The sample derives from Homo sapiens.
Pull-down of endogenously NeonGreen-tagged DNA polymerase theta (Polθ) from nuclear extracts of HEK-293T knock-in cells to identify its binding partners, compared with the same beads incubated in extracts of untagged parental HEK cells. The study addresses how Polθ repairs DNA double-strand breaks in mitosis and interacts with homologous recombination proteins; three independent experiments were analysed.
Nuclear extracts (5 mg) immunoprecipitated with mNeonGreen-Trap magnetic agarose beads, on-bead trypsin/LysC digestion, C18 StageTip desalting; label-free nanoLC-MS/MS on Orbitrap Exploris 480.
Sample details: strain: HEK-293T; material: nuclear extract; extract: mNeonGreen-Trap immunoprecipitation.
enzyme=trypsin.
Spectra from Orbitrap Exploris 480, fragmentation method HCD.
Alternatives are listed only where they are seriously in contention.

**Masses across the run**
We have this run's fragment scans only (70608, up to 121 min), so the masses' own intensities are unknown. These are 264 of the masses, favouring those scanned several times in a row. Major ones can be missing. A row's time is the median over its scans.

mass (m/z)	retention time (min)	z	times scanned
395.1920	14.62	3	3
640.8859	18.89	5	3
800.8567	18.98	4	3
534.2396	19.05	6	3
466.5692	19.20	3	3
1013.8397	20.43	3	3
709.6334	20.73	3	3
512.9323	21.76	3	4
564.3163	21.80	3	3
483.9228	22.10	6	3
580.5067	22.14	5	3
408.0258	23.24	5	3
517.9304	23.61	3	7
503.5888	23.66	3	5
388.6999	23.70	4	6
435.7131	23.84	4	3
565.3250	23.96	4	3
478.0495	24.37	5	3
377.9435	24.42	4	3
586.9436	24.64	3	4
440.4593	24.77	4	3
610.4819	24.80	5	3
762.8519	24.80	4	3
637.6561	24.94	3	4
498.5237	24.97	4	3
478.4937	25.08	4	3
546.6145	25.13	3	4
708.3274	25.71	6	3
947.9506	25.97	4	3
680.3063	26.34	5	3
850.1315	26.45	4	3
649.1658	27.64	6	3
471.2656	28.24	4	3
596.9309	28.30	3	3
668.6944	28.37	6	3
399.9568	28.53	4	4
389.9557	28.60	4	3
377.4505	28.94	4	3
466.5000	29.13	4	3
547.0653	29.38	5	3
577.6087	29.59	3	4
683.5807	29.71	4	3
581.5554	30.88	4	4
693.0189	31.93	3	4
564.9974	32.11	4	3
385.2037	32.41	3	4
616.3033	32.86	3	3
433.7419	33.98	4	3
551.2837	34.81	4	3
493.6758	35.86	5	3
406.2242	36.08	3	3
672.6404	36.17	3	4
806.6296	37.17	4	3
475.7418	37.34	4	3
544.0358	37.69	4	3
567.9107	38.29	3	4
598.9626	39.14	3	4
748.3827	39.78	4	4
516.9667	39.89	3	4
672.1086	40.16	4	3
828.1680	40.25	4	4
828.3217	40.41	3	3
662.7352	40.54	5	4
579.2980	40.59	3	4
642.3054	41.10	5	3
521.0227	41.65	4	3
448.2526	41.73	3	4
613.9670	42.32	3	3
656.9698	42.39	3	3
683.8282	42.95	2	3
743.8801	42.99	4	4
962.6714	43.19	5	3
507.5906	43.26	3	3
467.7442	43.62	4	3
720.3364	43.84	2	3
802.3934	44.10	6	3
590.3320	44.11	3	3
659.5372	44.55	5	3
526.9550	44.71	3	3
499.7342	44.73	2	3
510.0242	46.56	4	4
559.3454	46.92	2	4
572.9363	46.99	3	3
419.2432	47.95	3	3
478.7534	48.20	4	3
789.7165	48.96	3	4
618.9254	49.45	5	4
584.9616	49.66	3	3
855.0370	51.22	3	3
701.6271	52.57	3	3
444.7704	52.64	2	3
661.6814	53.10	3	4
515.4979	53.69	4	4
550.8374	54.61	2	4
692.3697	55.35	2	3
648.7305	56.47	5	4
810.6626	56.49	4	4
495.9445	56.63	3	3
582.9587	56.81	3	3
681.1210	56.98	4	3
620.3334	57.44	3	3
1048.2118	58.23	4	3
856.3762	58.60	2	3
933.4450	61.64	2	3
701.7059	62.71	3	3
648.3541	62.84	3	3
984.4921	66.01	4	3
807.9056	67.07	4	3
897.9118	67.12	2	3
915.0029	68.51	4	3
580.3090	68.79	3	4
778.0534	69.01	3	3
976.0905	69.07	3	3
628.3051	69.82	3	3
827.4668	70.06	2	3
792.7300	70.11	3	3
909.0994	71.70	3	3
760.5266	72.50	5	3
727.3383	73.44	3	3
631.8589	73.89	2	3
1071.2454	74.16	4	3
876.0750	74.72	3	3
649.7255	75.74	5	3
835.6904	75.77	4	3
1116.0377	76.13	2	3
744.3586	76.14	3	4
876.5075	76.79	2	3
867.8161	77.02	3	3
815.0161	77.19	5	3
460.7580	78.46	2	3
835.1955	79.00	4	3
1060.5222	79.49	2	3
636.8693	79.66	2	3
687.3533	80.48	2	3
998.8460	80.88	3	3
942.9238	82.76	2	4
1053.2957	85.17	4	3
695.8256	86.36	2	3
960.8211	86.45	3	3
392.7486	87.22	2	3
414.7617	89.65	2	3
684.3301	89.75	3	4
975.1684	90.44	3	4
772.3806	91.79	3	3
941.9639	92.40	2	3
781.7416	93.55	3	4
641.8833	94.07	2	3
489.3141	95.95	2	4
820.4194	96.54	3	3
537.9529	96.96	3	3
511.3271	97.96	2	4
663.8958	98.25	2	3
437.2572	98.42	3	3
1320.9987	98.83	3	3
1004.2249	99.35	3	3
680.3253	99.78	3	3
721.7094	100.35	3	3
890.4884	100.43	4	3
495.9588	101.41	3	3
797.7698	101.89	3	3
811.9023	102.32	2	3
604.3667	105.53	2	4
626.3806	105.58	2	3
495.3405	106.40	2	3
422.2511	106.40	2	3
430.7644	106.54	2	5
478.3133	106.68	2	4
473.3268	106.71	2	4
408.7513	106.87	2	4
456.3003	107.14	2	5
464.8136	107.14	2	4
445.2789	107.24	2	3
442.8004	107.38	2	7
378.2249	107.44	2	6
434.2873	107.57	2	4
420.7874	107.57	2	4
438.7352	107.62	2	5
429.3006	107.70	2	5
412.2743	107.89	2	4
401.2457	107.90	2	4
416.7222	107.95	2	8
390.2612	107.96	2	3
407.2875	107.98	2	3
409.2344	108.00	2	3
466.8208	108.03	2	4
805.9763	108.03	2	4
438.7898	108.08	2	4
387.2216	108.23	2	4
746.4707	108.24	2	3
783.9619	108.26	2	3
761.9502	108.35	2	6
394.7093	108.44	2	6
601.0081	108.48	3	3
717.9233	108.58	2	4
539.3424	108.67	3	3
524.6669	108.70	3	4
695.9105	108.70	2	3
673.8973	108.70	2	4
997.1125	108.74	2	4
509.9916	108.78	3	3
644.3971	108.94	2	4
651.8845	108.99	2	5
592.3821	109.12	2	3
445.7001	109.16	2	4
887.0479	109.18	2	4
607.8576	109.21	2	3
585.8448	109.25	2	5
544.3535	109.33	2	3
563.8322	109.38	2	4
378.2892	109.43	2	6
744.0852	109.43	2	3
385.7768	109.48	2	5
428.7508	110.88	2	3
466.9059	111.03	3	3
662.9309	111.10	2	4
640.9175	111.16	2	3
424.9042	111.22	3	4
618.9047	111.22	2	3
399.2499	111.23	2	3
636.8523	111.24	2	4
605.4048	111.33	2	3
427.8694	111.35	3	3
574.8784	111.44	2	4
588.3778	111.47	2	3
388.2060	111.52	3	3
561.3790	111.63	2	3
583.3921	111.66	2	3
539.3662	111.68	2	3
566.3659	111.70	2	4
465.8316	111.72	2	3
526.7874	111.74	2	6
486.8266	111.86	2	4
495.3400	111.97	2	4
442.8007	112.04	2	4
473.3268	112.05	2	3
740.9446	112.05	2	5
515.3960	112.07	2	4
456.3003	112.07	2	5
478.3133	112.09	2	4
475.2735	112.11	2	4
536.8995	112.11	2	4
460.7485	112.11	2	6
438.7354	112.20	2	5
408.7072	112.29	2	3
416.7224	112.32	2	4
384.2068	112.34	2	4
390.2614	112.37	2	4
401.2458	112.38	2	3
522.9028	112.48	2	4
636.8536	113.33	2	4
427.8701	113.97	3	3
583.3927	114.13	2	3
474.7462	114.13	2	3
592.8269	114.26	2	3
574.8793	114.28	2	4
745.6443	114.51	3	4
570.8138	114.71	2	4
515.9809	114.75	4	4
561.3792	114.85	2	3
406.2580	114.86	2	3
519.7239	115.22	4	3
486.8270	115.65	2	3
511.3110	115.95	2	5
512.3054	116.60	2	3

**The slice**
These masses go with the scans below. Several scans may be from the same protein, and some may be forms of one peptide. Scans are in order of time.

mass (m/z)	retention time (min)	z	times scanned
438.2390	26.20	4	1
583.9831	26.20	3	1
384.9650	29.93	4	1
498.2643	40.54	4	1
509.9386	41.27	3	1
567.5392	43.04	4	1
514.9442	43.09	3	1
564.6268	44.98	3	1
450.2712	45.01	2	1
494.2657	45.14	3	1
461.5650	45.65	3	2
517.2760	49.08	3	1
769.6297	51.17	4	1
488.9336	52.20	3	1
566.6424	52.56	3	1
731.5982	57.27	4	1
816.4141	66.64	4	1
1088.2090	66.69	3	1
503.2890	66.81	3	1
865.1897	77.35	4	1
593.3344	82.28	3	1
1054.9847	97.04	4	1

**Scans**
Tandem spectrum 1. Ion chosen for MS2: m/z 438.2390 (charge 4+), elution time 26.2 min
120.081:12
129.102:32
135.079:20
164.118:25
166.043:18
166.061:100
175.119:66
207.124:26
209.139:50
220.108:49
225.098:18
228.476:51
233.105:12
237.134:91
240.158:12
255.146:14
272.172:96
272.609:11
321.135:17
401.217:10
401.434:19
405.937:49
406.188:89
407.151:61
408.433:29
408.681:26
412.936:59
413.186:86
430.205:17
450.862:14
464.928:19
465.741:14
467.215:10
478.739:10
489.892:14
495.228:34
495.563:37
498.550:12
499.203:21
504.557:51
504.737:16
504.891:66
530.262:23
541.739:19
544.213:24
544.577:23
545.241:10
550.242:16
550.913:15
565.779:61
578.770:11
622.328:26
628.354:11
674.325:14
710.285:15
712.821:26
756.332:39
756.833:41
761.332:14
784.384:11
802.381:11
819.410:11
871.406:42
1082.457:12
Interpretation: KAHGLLAEENRGLGER
Confidence: 0.90
Source protein: Nuclear mitotic apparatus protein 1 (NUMA1, Q14980)
Peak annotations: 175.119 y1, 401.217 y7²⁺, 465.741 y8²⁺, 530.262 y9²⁺, 565.779 y10²⁺, 622.328 y11²⁺

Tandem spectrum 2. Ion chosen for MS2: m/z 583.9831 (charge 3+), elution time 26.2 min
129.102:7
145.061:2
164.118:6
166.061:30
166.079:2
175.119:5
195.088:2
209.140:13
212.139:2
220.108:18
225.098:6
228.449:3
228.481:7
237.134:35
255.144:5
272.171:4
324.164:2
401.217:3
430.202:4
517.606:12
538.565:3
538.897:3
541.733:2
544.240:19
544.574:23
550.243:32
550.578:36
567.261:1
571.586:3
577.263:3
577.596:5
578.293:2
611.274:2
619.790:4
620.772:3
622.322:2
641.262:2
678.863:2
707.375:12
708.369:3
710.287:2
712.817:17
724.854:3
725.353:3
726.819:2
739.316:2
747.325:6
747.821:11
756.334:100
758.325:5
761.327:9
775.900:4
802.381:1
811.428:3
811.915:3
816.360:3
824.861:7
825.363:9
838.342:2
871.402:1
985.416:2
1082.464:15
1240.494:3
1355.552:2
The same neutral mass as scan 1, in a different charge state and at about the same time. The peaks in common include scan 1's y1, y7²⁺ and y11²⁺.
Interpretation: KAHGLLAEENRGLGER
Confidence: 0.90
Source protein: Nuclear mitotic apparatus protein 1 (NUMA1, Q14980)
Peak annotations: 175.119 y1, 401.217 y7²⁺, 517.606 y14³⁺, 622.322 y11²⁺, 678.863 y12²⁺, 707.375 y13²⁺, 775.900 y14²⁺, 811.428 y15²⁺

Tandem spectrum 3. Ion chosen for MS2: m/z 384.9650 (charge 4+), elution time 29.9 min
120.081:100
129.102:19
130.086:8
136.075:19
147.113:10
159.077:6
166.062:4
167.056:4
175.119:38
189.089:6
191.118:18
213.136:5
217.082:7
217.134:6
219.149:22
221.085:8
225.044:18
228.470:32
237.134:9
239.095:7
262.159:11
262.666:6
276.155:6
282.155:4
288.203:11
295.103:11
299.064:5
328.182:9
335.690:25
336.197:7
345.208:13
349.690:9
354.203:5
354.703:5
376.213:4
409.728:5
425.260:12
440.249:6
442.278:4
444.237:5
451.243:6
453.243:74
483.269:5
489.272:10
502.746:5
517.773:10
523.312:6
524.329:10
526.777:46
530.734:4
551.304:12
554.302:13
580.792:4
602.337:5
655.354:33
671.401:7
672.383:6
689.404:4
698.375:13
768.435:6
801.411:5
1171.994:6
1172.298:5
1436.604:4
Interpretation: AFIRGSHLTEHLR
Confidence: 0.99
Source protein: Zinc finger protein 571 (ZNF571, Q7Z3V5)
Peak annotations: 120.081 immonium F, 175.119 y1, 191.118 a2, 213.136 y3²⁺, 288.203 y2, 328.182 y5²⁺, 376.213 y6-NH3²⁺, 425.260 y3, 440.249 y11³⁺, 444.237 y7-H2O²⁺, 453.243 y7²⁺, 483.269 b9-H2O²⁺, 489.272 y12³⁺, 554.302 y4, 655.354 y5, 768.435 y6

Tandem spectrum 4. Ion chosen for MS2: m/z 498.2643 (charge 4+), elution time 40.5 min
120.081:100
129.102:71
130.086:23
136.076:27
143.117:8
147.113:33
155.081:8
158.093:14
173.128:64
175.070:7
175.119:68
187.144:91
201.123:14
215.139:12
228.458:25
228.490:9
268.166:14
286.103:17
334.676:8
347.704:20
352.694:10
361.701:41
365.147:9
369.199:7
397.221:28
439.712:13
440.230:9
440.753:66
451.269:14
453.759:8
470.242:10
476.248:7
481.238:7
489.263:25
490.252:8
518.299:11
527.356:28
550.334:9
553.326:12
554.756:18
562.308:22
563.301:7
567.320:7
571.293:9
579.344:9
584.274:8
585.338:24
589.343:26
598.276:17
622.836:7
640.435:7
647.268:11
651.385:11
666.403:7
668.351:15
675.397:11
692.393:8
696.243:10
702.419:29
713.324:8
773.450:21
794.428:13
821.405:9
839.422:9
Interpretation: TLNATEHNSGTSHLPGLLK
Confidence: 0.90
Source protein: Tastin (TROAP, Q12815)
Peak annotations: 129.102 y1-H2O, 130.086 y1-NH3, 147.113 y1, 187.144 y3²⁺, 215.139 b2, 527.356 y5, 554.756 b11-H2O²⁺, 598.276 b12-H2O²⁺, 640.435 y6

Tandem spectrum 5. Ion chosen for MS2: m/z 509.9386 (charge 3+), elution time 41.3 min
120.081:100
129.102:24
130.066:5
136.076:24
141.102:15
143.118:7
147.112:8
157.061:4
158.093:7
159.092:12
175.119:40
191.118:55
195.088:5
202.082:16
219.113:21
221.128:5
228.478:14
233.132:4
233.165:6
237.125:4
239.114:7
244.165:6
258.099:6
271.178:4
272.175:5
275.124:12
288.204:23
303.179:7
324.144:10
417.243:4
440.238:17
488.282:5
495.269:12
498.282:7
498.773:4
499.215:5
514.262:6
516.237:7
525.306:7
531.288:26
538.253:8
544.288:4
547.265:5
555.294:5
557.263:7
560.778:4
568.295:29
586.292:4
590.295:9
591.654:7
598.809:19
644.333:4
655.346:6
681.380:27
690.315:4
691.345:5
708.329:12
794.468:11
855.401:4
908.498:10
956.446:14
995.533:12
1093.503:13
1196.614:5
Interpretation: AFISNSNLIQHQR
Confidence: 0.99
Source protein: Zinc finger protein 571 (ZNF571, Q7Z3V5)
Peak annotations: 120.081 immonium F, 158.093 y1-NH3, 175.119 y1, 191.118 a2, 202.082 internal SN, 219.113 b2, 303.179 y2, 440.238 y3, 498.282 y8²⁺, 516.237 b5-NH3, 555.294 y9²⁺, 568.295 y4, 590.295 y10-NH3²⁺, 598.809 y10²⁺, 655.346 y11²⁺, 681.380 y5, 794.468 y6, 908.498 y7, 995.533 y8, 1196.614 y10

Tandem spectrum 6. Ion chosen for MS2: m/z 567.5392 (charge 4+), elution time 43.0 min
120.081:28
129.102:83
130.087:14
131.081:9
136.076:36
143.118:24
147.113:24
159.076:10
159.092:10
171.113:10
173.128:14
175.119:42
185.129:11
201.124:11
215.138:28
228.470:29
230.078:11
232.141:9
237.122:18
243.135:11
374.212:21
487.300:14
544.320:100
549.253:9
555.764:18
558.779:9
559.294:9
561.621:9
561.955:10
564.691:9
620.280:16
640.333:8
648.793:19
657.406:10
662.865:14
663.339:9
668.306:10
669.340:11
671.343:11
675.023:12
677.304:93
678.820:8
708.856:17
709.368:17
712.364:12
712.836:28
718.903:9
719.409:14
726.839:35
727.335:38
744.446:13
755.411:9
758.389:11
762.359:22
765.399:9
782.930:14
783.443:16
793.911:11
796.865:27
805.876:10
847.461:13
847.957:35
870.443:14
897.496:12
Interpretation: GEREVVTHSDEGGVASLGLAQR
Confidence: 0.99
Source protein: Tastin (TROAP, Q12815)
Peak annotations: 159.076 a2, 175.119 y1, 374.212 y3, 487.300 y4, 544.320 y5, 555.764 b10²⁺, 620.280 b11²⁺, 648.793 b12²⁺, 657.406 y6, 668.306 b13-H2O²⁺, 671.343 y14-H2O²⁺, 677.304 b13²⁺, 726.839 b14²⁺, 727.335 b14²⁺ isotope, 744.446 y7, 762.359 b15²⁺, 796.865 b16-H2O²⁺, 805.876 b16²⁺

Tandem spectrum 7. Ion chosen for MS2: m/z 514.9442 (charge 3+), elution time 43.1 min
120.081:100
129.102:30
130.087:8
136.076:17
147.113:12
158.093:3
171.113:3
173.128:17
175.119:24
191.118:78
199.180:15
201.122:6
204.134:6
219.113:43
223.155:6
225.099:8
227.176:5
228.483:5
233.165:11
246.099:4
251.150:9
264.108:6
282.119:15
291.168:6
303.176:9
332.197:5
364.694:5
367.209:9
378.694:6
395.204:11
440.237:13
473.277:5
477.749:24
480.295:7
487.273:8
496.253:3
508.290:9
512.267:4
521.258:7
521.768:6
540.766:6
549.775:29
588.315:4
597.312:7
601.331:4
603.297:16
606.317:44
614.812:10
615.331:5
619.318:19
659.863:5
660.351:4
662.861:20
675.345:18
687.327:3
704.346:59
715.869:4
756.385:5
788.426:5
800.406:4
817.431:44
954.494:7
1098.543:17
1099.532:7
Interpretation: AFILGSHLTYHQR
Confidence: 0.99
Source protein: Zinc finger protein 571 (ZNF571, Q7Z3V5)
Peak annotations: 120.081 immonium F, 136.076 immonium Y, 158.093 y1-NH3, 171.113 internal LG, 175.119 y1, 191.118 a2, 199.180 internal IL-CO, 219.113 b2, 223.155 internal HL-CO, 225.099 internal SH, 227.176 internal IL, 251.150 internal HL, 264.108 internal GSH-H2O, 282.119 internal GSH, 303.176 y2, 332.197 b3, 395.204 internal LGSH, 440.237 y3, 477.749 y7²⁺, 540.766 y9-H2O²⁺, 549.775 y9²⁺, 597.312 y10-H2O²⁺, 603.297 y4, 606.317 y10²⁺, 662.861 y11²⁺, 687.327 y5-NH3, 704.346 y5, 800.406 y6-NH3, 817.431 y6, 954.494 y7, 1098.543 y9

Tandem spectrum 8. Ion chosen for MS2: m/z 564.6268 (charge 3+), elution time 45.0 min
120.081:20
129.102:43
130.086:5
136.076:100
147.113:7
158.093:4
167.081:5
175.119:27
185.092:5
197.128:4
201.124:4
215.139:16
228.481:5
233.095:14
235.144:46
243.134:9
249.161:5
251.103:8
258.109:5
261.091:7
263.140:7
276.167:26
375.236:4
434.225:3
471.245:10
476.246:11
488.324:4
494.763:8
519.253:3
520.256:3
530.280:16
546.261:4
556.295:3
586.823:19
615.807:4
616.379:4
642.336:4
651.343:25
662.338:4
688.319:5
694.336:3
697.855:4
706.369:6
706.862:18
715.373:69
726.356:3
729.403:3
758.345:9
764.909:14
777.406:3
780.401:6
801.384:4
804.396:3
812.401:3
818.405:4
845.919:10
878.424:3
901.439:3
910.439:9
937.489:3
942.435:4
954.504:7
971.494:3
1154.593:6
Interpretation: YVQELAAVRADAETR
Confidence: 0.99
Source protein: Nuclear mitotic apparatus protein 1 (NUMA1, Q14980)
Peak annotations: 136.076 immonium Y, 158.093 y1-NH3, 175.119 y1, 215.139 internal EL-CO, 235.144 a2, 243.134 internal EL, 258.109 internal QE, 263.140 b2, 276.167 y2, 476.246 y4, 494.763 y9²⁺, 530.280 y10²⁺, 586.823 y11²⁺, 642.336 y12-H2O²⁺, 651.343 y12²⁺, 706.369 y13-H2O²⁺, 706.862 y13-NH3²⁺, 715.373 y13²⁺, 764.909 y14²⁺, 801.384 y7-NH3, 818.405 y7, 971.494 y9-NH3

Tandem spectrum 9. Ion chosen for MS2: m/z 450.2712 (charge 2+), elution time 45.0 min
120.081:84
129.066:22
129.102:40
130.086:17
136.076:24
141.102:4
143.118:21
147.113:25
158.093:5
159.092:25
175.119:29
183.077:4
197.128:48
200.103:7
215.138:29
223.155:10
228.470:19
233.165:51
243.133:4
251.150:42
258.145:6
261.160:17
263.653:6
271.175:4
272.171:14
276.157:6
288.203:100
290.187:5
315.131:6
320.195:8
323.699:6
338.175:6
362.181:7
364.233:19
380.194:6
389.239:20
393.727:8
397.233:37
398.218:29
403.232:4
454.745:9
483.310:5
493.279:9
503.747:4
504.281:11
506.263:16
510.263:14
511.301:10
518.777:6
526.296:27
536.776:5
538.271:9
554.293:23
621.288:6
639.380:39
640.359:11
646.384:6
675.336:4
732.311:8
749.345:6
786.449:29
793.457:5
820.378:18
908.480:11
Interpretation: LFLHLEK
Confidence: 0.99
Source protein: MSL complex subunit 3 (MSL3, Q8N5Y2) (or a close relative)
Peak annotations: 120.081 immonium F, 129.102 y1-H2O, 130.086 y1-NH3, 147.113 y1, 233.165 a2, 258.145 y2-H2O, 261.160 b2, 263.653 y4²⁺, 276.157 y2, 320.195 y5²⁺, 362.181 internal HLE-H2O, 364.233 internal LHL, 380.194 internal HLE, 389.239 y3, 393.727 y6²⁺, 398.218 internal FLH, 483.310 a4, 493.279 internal LHLE, 511.301 b4, 526.296 y4, 639.380 y5, 786.449 y6

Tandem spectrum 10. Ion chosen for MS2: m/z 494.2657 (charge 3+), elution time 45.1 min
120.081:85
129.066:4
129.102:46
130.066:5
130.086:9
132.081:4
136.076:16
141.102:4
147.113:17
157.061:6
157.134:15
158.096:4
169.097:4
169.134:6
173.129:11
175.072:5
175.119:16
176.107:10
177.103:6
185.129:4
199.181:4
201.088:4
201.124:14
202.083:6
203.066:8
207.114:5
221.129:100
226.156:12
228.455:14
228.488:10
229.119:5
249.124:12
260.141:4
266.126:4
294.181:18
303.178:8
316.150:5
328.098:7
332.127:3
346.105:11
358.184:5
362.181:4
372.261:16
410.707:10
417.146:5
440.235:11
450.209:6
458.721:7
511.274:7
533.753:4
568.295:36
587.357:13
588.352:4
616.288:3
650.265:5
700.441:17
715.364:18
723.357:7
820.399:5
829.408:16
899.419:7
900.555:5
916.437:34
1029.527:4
Interpretation: QSM[Oxidation]AFSILNTPKK
Confidence: 0.90
Source protein: Nuclear mitotic apparatus protein 1 (NUMA1, Q14980)
Peak annotations: 120.081 immonium F, 129.102 y1-H2O, 130.086 y1-NH3, 147.113 y1, 294.181 y5²⁺, 346.105 b3-NH3, 372.261 y3, 417.146 b4-NH3, 587.357 y5, 650.265 b6-H2O, 700.441 y6, 900.555 y8
Likely also present: TFSDISNFGAHQR, charge 3, m/z 493.90; its peaks: 175.119 y1, 249.124 b2, 303.178 y2, 511.274 y4, 568.295 y5, 715.364 y6, 829.408 y7, 1029.527 y9

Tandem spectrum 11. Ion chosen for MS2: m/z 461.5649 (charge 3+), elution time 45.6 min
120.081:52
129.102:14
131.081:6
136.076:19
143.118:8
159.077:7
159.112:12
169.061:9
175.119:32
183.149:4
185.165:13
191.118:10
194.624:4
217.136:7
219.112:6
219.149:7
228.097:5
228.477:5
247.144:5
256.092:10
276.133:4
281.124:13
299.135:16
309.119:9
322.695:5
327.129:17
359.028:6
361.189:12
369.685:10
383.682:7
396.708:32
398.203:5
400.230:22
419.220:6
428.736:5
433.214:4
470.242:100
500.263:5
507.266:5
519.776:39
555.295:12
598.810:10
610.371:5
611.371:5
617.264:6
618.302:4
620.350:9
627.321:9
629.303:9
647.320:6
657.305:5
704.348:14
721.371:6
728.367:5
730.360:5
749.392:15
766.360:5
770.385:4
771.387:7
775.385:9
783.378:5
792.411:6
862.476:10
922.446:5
Interpretation: EGSAVFAGFEGRR
Confidence: 0.99
Source protein: MSL complex subunit 3 (MSL3, Q8N5Y2)
Peak annotations: 120.081 immonium F, 159.077 a2, 169.061 b2-H2O, 175.119 y1, 191.118 internal FA-CO, 194.624 y3²⁺, 219.112 internal FA, 219.149 internal VF-CO, 247.144 internal VF, 256.092 b3-H2O, 276.133 internal FAG, 327.129 b4-H2O, 361.189 y6²⁺, 396.708 y7²⁺, 470.242 y8²⁺, 519.776 y9²⁺, 555.295 y10²⁺, 598.810 y11²⁺, 627.321 y12²⁺, 647.320 y5-NH3, 704.348 y6-NH3, 721.371 y6, 775.385 y7-NH3, 792.411 y7, 922.446 y8-NH3
Likely also present: LVTNRGEAHLELNAFR, charge 4, m/z 460.75; its peaks: 507.266 y4, 620.350 y5, 749.392 y6, 862.476 y7

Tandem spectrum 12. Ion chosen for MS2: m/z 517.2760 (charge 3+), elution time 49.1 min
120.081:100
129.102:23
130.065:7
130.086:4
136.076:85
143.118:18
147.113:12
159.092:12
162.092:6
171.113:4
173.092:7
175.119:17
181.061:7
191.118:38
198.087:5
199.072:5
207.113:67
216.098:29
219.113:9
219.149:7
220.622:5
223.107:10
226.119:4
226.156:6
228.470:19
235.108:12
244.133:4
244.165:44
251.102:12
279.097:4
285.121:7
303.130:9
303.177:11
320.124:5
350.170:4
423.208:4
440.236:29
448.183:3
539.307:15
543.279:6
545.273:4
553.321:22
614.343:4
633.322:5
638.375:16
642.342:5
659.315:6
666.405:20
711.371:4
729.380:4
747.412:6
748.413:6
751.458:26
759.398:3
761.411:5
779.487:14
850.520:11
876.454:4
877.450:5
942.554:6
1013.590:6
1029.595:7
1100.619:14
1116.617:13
Interpretation: AFSQSSYLIIHQR
Confidence: 0.90
Peak annotations: 120.081 immonium F, 136.076 immonium Y, 175.119 y1, 191.118 a2, 198.087 internal SQ-H2O, 207.113 internal FS-CO, 216.098 internal SQ, 219.113 b2, 220.622 y3²⁺, 223.107 internal SY-CO, 235.108 internal FS, 251.102 internal SY, 285.121 internal SQS-H2O, 303.130 internal SQS, 303.177 y2, 423.208 y3-NH3, 440.236 y3, 553.321 y4, 666.405 y5, 779.487 y6, 942.554 y7, 1116.617 y9
Likely also present: GLDKEVSYNWDPK, charge 3, m/z 517.59; its peaks: 147.113 y1, 171.113 b2, 244.165 y2, 543.279 b5, 545.273 y4, 642.342 b6, 659.315 y5, 729.380 b7

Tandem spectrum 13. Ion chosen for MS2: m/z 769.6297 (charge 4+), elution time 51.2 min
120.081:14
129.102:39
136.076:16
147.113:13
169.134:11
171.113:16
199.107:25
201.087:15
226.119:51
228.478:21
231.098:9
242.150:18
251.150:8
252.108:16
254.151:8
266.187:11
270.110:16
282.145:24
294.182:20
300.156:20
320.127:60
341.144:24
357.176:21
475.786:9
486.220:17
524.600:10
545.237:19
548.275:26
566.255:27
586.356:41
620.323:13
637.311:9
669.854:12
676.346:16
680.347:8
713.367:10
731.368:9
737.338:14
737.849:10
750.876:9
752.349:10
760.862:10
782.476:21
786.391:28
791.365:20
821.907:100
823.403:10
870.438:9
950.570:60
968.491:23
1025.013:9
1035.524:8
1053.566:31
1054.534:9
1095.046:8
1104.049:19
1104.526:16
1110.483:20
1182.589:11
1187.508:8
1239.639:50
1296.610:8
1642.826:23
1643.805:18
Interpretation: no reliable match

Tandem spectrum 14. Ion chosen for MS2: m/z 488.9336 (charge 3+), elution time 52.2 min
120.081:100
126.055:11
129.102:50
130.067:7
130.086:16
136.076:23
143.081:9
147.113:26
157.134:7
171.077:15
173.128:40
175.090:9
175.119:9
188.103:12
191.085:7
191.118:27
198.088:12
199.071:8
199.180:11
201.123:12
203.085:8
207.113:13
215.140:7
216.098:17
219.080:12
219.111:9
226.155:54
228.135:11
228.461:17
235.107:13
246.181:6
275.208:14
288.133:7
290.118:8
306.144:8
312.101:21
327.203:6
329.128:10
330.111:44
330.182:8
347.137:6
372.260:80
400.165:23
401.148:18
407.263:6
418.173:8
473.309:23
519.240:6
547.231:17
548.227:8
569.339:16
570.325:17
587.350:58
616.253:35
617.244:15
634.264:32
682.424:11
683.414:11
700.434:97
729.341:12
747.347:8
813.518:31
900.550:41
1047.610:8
Compared with scan 10, this peptide measures about 16.00 Da lighter. Shared peaks include that scan's y1, y3, y5, y6 and y8.
Interpretation: QSMAFSILNTPKK
Confidence: 0.99
Source protein: Nuclear mitotic apparatus protein 1 (NUMA1, Q14980)
Peak annotations: 120.081 immonium F, 129.102 y1-H2O, 130.086 y1-NH3, 147.113 y1, 173.128 internal SI-CO, 175.090 internal MA-CO, 188.103 a2, 191.085 internal SM-CO, 191.118 internal AF-CO, 198.088 b2-H2O, 199.071 b2-NH3, 201.123 internal SI, 203.085 internal MA, 207.113 internal FS-CO, 216.098 b2, 219.080 internal SM, 219.111 internal AF, 226.155 internal PK, 228.135 internal LN, 235.107 internal FS, 275.208 y2, 288.133 internal AFS-H2O, 290.118 internal SMA, 306.144 internal AFS, 327.203 internal TPK, 329.128 b3-H2O, 330.111 b3-NH3, 347.137 b3, 372.260 y3, 400.165 b4-H2O, 401.148 b4-NH3, 407.263 y7²⁺, 418.173 b4, 473.309 y4, 547.231 b5-H2O, 569.339 y5-H2O, 570.325 y5-NH3, 587.350 y5, 634.264 b6-H2O, 682.424 y6-H2O, 683.414 y6-NH3, 700.434 y6, 747.347 b7-H2O, 813.518 y7, 900.550 y8, 1047.610 y9

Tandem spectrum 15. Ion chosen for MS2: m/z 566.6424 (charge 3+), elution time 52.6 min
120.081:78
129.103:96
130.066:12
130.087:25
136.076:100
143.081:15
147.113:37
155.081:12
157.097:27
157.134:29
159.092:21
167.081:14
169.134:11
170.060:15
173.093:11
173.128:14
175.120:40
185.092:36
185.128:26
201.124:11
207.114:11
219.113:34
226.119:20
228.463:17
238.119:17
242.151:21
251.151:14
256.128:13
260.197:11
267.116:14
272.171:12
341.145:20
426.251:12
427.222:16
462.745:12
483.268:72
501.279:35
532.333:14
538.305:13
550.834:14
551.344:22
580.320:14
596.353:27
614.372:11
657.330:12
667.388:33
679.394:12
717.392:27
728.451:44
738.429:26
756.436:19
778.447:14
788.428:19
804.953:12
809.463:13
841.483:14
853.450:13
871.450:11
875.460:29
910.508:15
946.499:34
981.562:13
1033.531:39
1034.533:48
Interpretation: no confident match

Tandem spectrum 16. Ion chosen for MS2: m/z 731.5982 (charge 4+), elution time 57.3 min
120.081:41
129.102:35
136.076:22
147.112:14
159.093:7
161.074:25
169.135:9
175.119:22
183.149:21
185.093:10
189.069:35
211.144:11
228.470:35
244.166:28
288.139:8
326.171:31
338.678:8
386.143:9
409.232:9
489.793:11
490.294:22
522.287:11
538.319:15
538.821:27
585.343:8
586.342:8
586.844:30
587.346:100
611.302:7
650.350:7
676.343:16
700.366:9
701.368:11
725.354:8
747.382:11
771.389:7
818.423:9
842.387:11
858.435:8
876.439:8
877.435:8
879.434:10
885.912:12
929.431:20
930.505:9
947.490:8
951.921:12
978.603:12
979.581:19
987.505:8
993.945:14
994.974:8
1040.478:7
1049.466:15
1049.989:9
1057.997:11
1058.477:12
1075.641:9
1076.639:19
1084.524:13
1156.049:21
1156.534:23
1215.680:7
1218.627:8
Interpretation: GMVPLDPVQESSSFDLHHEATQSHFK
Confidence: 0.99
Source protein: Zinc finger protein with KRAB and SCAN domains 1 (ZKSCAN1, P17029)
Peak annotations: 120.081 immonium F, 129.102 y1-H2O, 147.112 y1, 161.074 a2, 189.069 b2, 288.139 b3, 326.171 internal PLD, 611.302 y10²⁺, 650.350 internal PLDPVQ, 725.354 y12²⁺, 747.382 y6, 818.423 y7, 842.387 y14²⁺, 879.434 y23³⁺, 885.912 y15²⁺, 929.431 y16²⁺, 993.945 y17²⁺, 1049.466 y18-NH3²⁺, 1057.997 y18²⁺, 1084.524 y9, 1156.049 y20²⁺

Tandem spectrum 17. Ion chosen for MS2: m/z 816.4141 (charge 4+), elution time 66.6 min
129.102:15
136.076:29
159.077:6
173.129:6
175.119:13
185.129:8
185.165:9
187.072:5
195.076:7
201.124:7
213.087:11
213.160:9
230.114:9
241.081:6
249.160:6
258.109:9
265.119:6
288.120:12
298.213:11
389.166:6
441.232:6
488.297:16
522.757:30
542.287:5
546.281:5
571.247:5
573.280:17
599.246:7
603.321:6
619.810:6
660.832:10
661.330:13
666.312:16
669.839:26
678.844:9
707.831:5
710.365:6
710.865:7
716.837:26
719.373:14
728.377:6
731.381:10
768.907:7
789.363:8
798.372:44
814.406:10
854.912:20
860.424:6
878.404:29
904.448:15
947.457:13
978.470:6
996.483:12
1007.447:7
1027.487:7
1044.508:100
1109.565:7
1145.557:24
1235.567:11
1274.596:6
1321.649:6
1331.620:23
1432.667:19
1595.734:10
Interpretation: QEGGPFKAPTIETVVLYTGETPSEQDQGKR
Confidence: 0.99
Source protein: Large ribosomal subunit protein bL32m (MRPL32, Q9BYC8)
Peak annotations: 136.076 immonium Y, 159.077 internal TG, 173.129 internal TV-CO, 175.119 y1, 185.165 internal VL-CO, 187.072 internal EG, 201.124 internal TV, 213.160 internal VL, 230.114 a2, 241.081 b2-NH3, 258.109 b2, 265.119 internal YT, 288.120 internal TGE, 389.166 internal TGET, 441.232 internal PTIE, 488.297 y4, 522.757 y9²⁺, 573.280 y10²⁺, 599.246 b6-NH3, 603.321 y5, 619.810 b12-NH3²⁺, 666.312 y12²⁺, 669.839 b13-H2O²⁺, 678.844 b13²⁺, 707.831 y13-H2O²⁺, 716.837 y13²⁺, 719.373 b14-H2O²⁺, 728.377 b14²⁺, 731.381 y6, 768.907 b15-H2O²⁺, 789.363 y14-H2O²⁺, 798.372 y14²⁺, 854.912 y15²⁺, 860.424 y7, 904.448 y16²⁺, 947.457 y8, 996.483 b10-NH3, 1027.487 y9-NH3, 1044.508 y9, 1109.565 b11-NH3, 1145.557 y10, 1274.596 y11, 1321.649 b25-H2O²⁺, 1331.620 y12, 1432.667 y13, 1595.734 y14

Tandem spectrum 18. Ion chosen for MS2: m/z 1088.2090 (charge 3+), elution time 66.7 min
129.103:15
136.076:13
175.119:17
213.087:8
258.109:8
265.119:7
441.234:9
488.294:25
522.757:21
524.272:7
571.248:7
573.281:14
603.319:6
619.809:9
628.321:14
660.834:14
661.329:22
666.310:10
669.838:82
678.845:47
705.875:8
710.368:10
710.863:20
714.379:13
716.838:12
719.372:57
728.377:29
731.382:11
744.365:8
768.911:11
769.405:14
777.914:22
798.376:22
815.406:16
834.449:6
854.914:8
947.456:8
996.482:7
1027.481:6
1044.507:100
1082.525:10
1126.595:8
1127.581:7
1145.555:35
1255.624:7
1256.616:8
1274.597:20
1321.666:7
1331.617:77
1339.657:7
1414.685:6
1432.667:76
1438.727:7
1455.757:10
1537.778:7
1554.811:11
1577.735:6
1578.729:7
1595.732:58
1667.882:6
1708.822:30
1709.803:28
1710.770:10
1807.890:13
The same neutral mass as scan 17, at another charge and at about the same time. The peaks in common include that scan's y11, y12, y12²⁺, y13, y13²⁺, y14, y14²⁺ and y15²⁺.
Interpretation: QEGGPFKAPTIETVVLYTGETPSEQDQGKR
Confidence: 0.99
Source protein: Large ribosomal subunit protein bL32m (MRPL32, Q9BYC8)
Peak annotations: 136.076 immonium Y, 175.119 y1, 258.109 b2, 265.119 internal YT, 441.234 internal PTIE, 488.294 y4, 522.757 y9²⁺, 573.281 y10²⁺, 603.319 y5, 619.809 b12-NH3²⁺, 628.321 b12²⁺, 666.310 y12²⁺, 669.838 b13-H2O²⁺, 678.845 b13²⁺, 716.838 y13²⁺, 719.372 b14-H2O²⁺, 728.377 b14²⁺, 731.382 y6, 744.365 b7, 768.911 b15-H2O²⁺, 769.405 b15-NH3²⁺, 777.914 b15²⁺, 798.376 y14²⁺, 815.406 b8, 834.449 b16²⁺, 854.914 y15²⁺, 947.456 y8, 996.482 b10-NH3, 1027.481 y9-NH3, 1044.507 y9, 1126.595 b11, 1145.555 y10, 1255.624 b12, 1274.597 y11, 1321.666 b25-H2O²⁺, 1331.617 y12, 1339.657 b13-NH3, 1432.667 y13, 1438.727 b14-NH3, 1455.757 b14, 1537.778 b15-NH3, 1554.811 b15, 1577.735 y14-H2O, 1578.729 y14-H2O isotope, 1595.732 y14, 1708.822 y15, 1807.890 y16

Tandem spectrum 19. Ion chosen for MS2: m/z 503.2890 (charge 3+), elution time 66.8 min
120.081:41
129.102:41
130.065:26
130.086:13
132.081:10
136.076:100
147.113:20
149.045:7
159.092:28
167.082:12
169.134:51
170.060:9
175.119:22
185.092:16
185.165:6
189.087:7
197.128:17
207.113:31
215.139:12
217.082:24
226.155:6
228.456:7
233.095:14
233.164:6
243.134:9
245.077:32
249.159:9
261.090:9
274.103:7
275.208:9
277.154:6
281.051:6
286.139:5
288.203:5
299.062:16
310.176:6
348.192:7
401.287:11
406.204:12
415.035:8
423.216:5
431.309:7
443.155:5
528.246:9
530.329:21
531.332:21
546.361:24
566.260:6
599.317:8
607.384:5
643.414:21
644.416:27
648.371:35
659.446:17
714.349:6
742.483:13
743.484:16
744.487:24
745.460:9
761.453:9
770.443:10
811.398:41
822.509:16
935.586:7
Interpretation: WTDGLLYLGTIKK
Confidence: 0.99
Source protein: PHD finger protein 1 (PHF1, O43189)
Peak annotations: 129.102 y1-H2O, 130.086 y1-NH3, 136.076 immonium Y, 147.113 y1, 159.092 immonium W, 274.103 internal TDG, 275.208 y2, 286.139 internal DGL, 546.361 y5, 659.446 y6, 822.509 y7, 935.586 y8

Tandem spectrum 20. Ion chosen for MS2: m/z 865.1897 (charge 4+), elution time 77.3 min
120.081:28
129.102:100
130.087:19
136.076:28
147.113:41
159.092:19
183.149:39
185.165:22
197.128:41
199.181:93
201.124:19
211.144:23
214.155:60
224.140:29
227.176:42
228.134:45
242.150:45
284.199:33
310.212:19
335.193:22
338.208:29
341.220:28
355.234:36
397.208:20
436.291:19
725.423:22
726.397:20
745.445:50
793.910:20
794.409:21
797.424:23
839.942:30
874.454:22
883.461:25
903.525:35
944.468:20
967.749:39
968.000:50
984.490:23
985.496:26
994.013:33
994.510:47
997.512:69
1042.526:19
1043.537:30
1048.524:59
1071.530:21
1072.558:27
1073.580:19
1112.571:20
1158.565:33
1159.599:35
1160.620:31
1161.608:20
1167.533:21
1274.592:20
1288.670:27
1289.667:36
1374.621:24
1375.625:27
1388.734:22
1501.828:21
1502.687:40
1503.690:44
Interpretation: SREPQAKPQLDLSIDSLDLSCEEGTPLSITSK
Confidence: 0.90
Source protein: Nuclear mitotic apparatus protein 1 (NUMA1, Q14980)
Peak annotations: 129.102 y1-H2O, 130.087 y1-NH3, 147.113 y1, 159.092 y3-H2O²⁺, 335.193 y3, 745.445 y7, 797.424 b7, 839.942 b15²⁺, 874.454 b16-H2O²⁺, 883.461 b16²⁺, 903.525 y9, 997.512 b18²⁺, 1161.608 y11

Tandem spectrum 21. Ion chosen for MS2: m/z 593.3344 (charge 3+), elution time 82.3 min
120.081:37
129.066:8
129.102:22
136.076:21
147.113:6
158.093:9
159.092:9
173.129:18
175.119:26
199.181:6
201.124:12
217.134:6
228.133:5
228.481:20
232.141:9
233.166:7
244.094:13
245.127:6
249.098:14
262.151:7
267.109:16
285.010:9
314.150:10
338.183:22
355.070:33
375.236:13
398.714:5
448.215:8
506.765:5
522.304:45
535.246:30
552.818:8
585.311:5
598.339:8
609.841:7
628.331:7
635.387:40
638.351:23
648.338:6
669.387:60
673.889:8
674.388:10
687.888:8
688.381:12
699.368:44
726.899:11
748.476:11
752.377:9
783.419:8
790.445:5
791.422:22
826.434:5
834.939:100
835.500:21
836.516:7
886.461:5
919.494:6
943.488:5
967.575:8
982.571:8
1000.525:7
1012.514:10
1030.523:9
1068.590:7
Interpretation: AGIKEEAPFSLLFLSR
Confidence: 0.99
Source protein: Sal-like protein 3 (SALL3, Q9BXA9)
Peak annotations: 120.081 immonium F, 129.066 b2, 158.093 y1-NH3, 175.119 y1, 245.127 y2-NH3, 262.151 y2, 375.236 y3, 398.714 b8²⁺, 506.765 b10-H2O²⁺, 522.304 y4, 628.331 b6, 635.387 y5, 699.368 b7, 748.476 y6, 835.500 y7, 943.488 b9, 982.571 y8, 1012.514 b10-H2O, 1030.523 b10

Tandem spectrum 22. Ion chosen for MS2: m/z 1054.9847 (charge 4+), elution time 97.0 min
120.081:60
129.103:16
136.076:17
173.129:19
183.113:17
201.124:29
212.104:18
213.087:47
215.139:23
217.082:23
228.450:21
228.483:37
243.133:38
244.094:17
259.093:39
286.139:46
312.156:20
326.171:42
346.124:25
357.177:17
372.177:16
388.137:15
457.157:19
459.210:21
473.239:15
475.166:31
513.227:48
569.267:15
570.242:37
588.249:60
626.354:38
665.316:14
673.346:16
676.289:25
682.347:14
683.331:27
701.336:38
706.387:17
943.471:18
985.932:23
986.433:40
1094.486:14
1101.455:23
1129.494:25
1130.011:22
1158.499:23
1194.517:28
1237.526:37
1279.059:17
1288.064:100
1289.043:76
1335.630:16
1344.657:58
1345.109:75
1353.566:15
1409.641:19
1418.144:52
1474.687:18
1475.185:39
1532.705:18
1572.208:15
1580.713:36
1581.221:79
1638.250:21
Interpretation: LSEEEILENPDLFLTSEATDYGRQLHDDYFYHDEL
Confidence: 0.90
Source protein: Reticulocalbin-2 (RCN2, Q14257)
Peak annotations: 120.081 immonium F, 136.076 immonium Y, 173.129 a2, 183.113 b2-H2O, 201.124 b2, 212.104 internal NP, 213.087 internal PD, 215.139 internal LT, 217.082 internal SE, 243.133 y2-H2O, 244.094 internal EN, 259.093 internal EE, 312.156 b3-H2O, 326.171 internal PDL, 346.124 internal SEE, 357.177 internal LEN, 372.177 internal EEI, 388.137 internal EEE, 459.210 b4, 473.239 internal PDLF, 475.166 internal SEEE, 513.227 y4, 570.242 b5-H2O, 588.249 b5, 673.346 a6, 676.289 y5, 683.331 b6-H2O, 701.336 b6, 943.471 b8, 985.932 y15²⁺, 986.433 y7, 1101.455 y8, 1129.494 y18²⁺, 1237.526 y20²⁺, 1279.059 y21-H2O²⁺, 1288.064 y21²⁺, 1409.641 y23-NH3²⁺, 1418.144 y23²⁺, 1474.687 y24²⁺, 1475.185 y24²⁺ isotope, 1572.208 y26-NH3²⁺, 1580.713 y26²⁺, 1581.221 y26²⁺ isotope

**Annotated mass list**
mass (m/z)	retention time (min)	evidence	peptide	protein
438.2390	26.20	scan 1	KAHGLLAEENRGLGER	NUMA1
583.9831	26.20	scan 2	KAHGLLAEENRGLGER	NUMA1
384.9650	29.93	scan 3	AFIRGSHLTEHLR	ZNF571
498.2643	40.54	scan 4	TLNATEHNSGTSHLPGLLK	TROAP
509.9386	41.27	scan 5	AFISNSNLIQHQR	ZNF571
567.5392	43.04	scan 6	GEREVVTHSDEGGVASLGLAQR	TROAP
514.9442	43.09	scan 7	AFILGSHLTYHQR	ZNF571
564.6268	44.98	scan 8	YVQELAAVRADAETR	NUMA1
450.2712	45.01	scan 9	LFLHLEK	MSL3 (or a close relative)
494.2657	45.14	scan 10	QSM[Oxidation]AFSILNTPKK	NUMA1
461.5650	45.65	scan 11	EGSAVFAGFEGRR	MSL3
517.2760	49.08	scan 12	AFSQSSYLIIHQR	-
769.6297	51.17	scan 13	unlabelled	-
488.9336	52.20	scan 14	QSMAFSILNTPKK	NUMA1
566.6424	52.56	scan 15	unlabelled	-
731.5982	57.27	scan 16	GMVPLDPVQESSSFDLHHEATQSHFK	ZKSCAN1
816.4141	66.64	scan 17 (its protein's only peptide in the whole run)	QEGGPFKAPTIETVVLYTGETPSEQDQGKR	MRPL32 (rests on one peptide)
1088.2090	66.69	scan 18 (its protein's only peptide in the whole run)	QEGGPFKAPTIETVVLYTGETPSEQDQGKR	MRPL32 (rests on one peptide)
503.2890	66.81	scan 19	WTDGLLYLGTIKK	PHF1
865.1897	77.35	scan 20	SREPQAKPQLDLSIDSLDLSCEEGTPLSITSK	NUMA1
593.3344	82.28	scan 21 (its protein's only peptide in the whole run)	AGIKEEAPFSLLFLSR	SALL3 (rests on one peptide)
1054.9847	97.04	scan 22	LSEEEILENPDLFLTSEATDYGRQLHDDYFYHDEL	RCN2

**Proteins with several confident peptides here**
- Scans 1, 2, 8, 10, 14 and 20: 4 peptides of Nuclear mitotic apparatus protein 1 (NUMA1, Q14980). These scans cover residues 1442-1457, 1476-1490, 1709-1740 and 2046-2058 of its 2115 residues.
- Scans 3, 5 and 7: 3 peptides of Zinc finger protein 571 (ZNF571, Q7Z3V5). These scans cover residues 315-327, 399-411 and 538-550 of its 609 residues.
- Scans 4 and 6: 2 peptides of Tastin (TROAP, Q12815). These scans cover residues 263-284 and 478-496 of its 778 residues.
- Scans 9 and 11: 2 peptides of MSL complex subunit 3 (MSL3, Q8N5Y2). These scans cover residues 384-390 and 409-421 of its 521 residues. 1 of the peptides could also come from a close relative.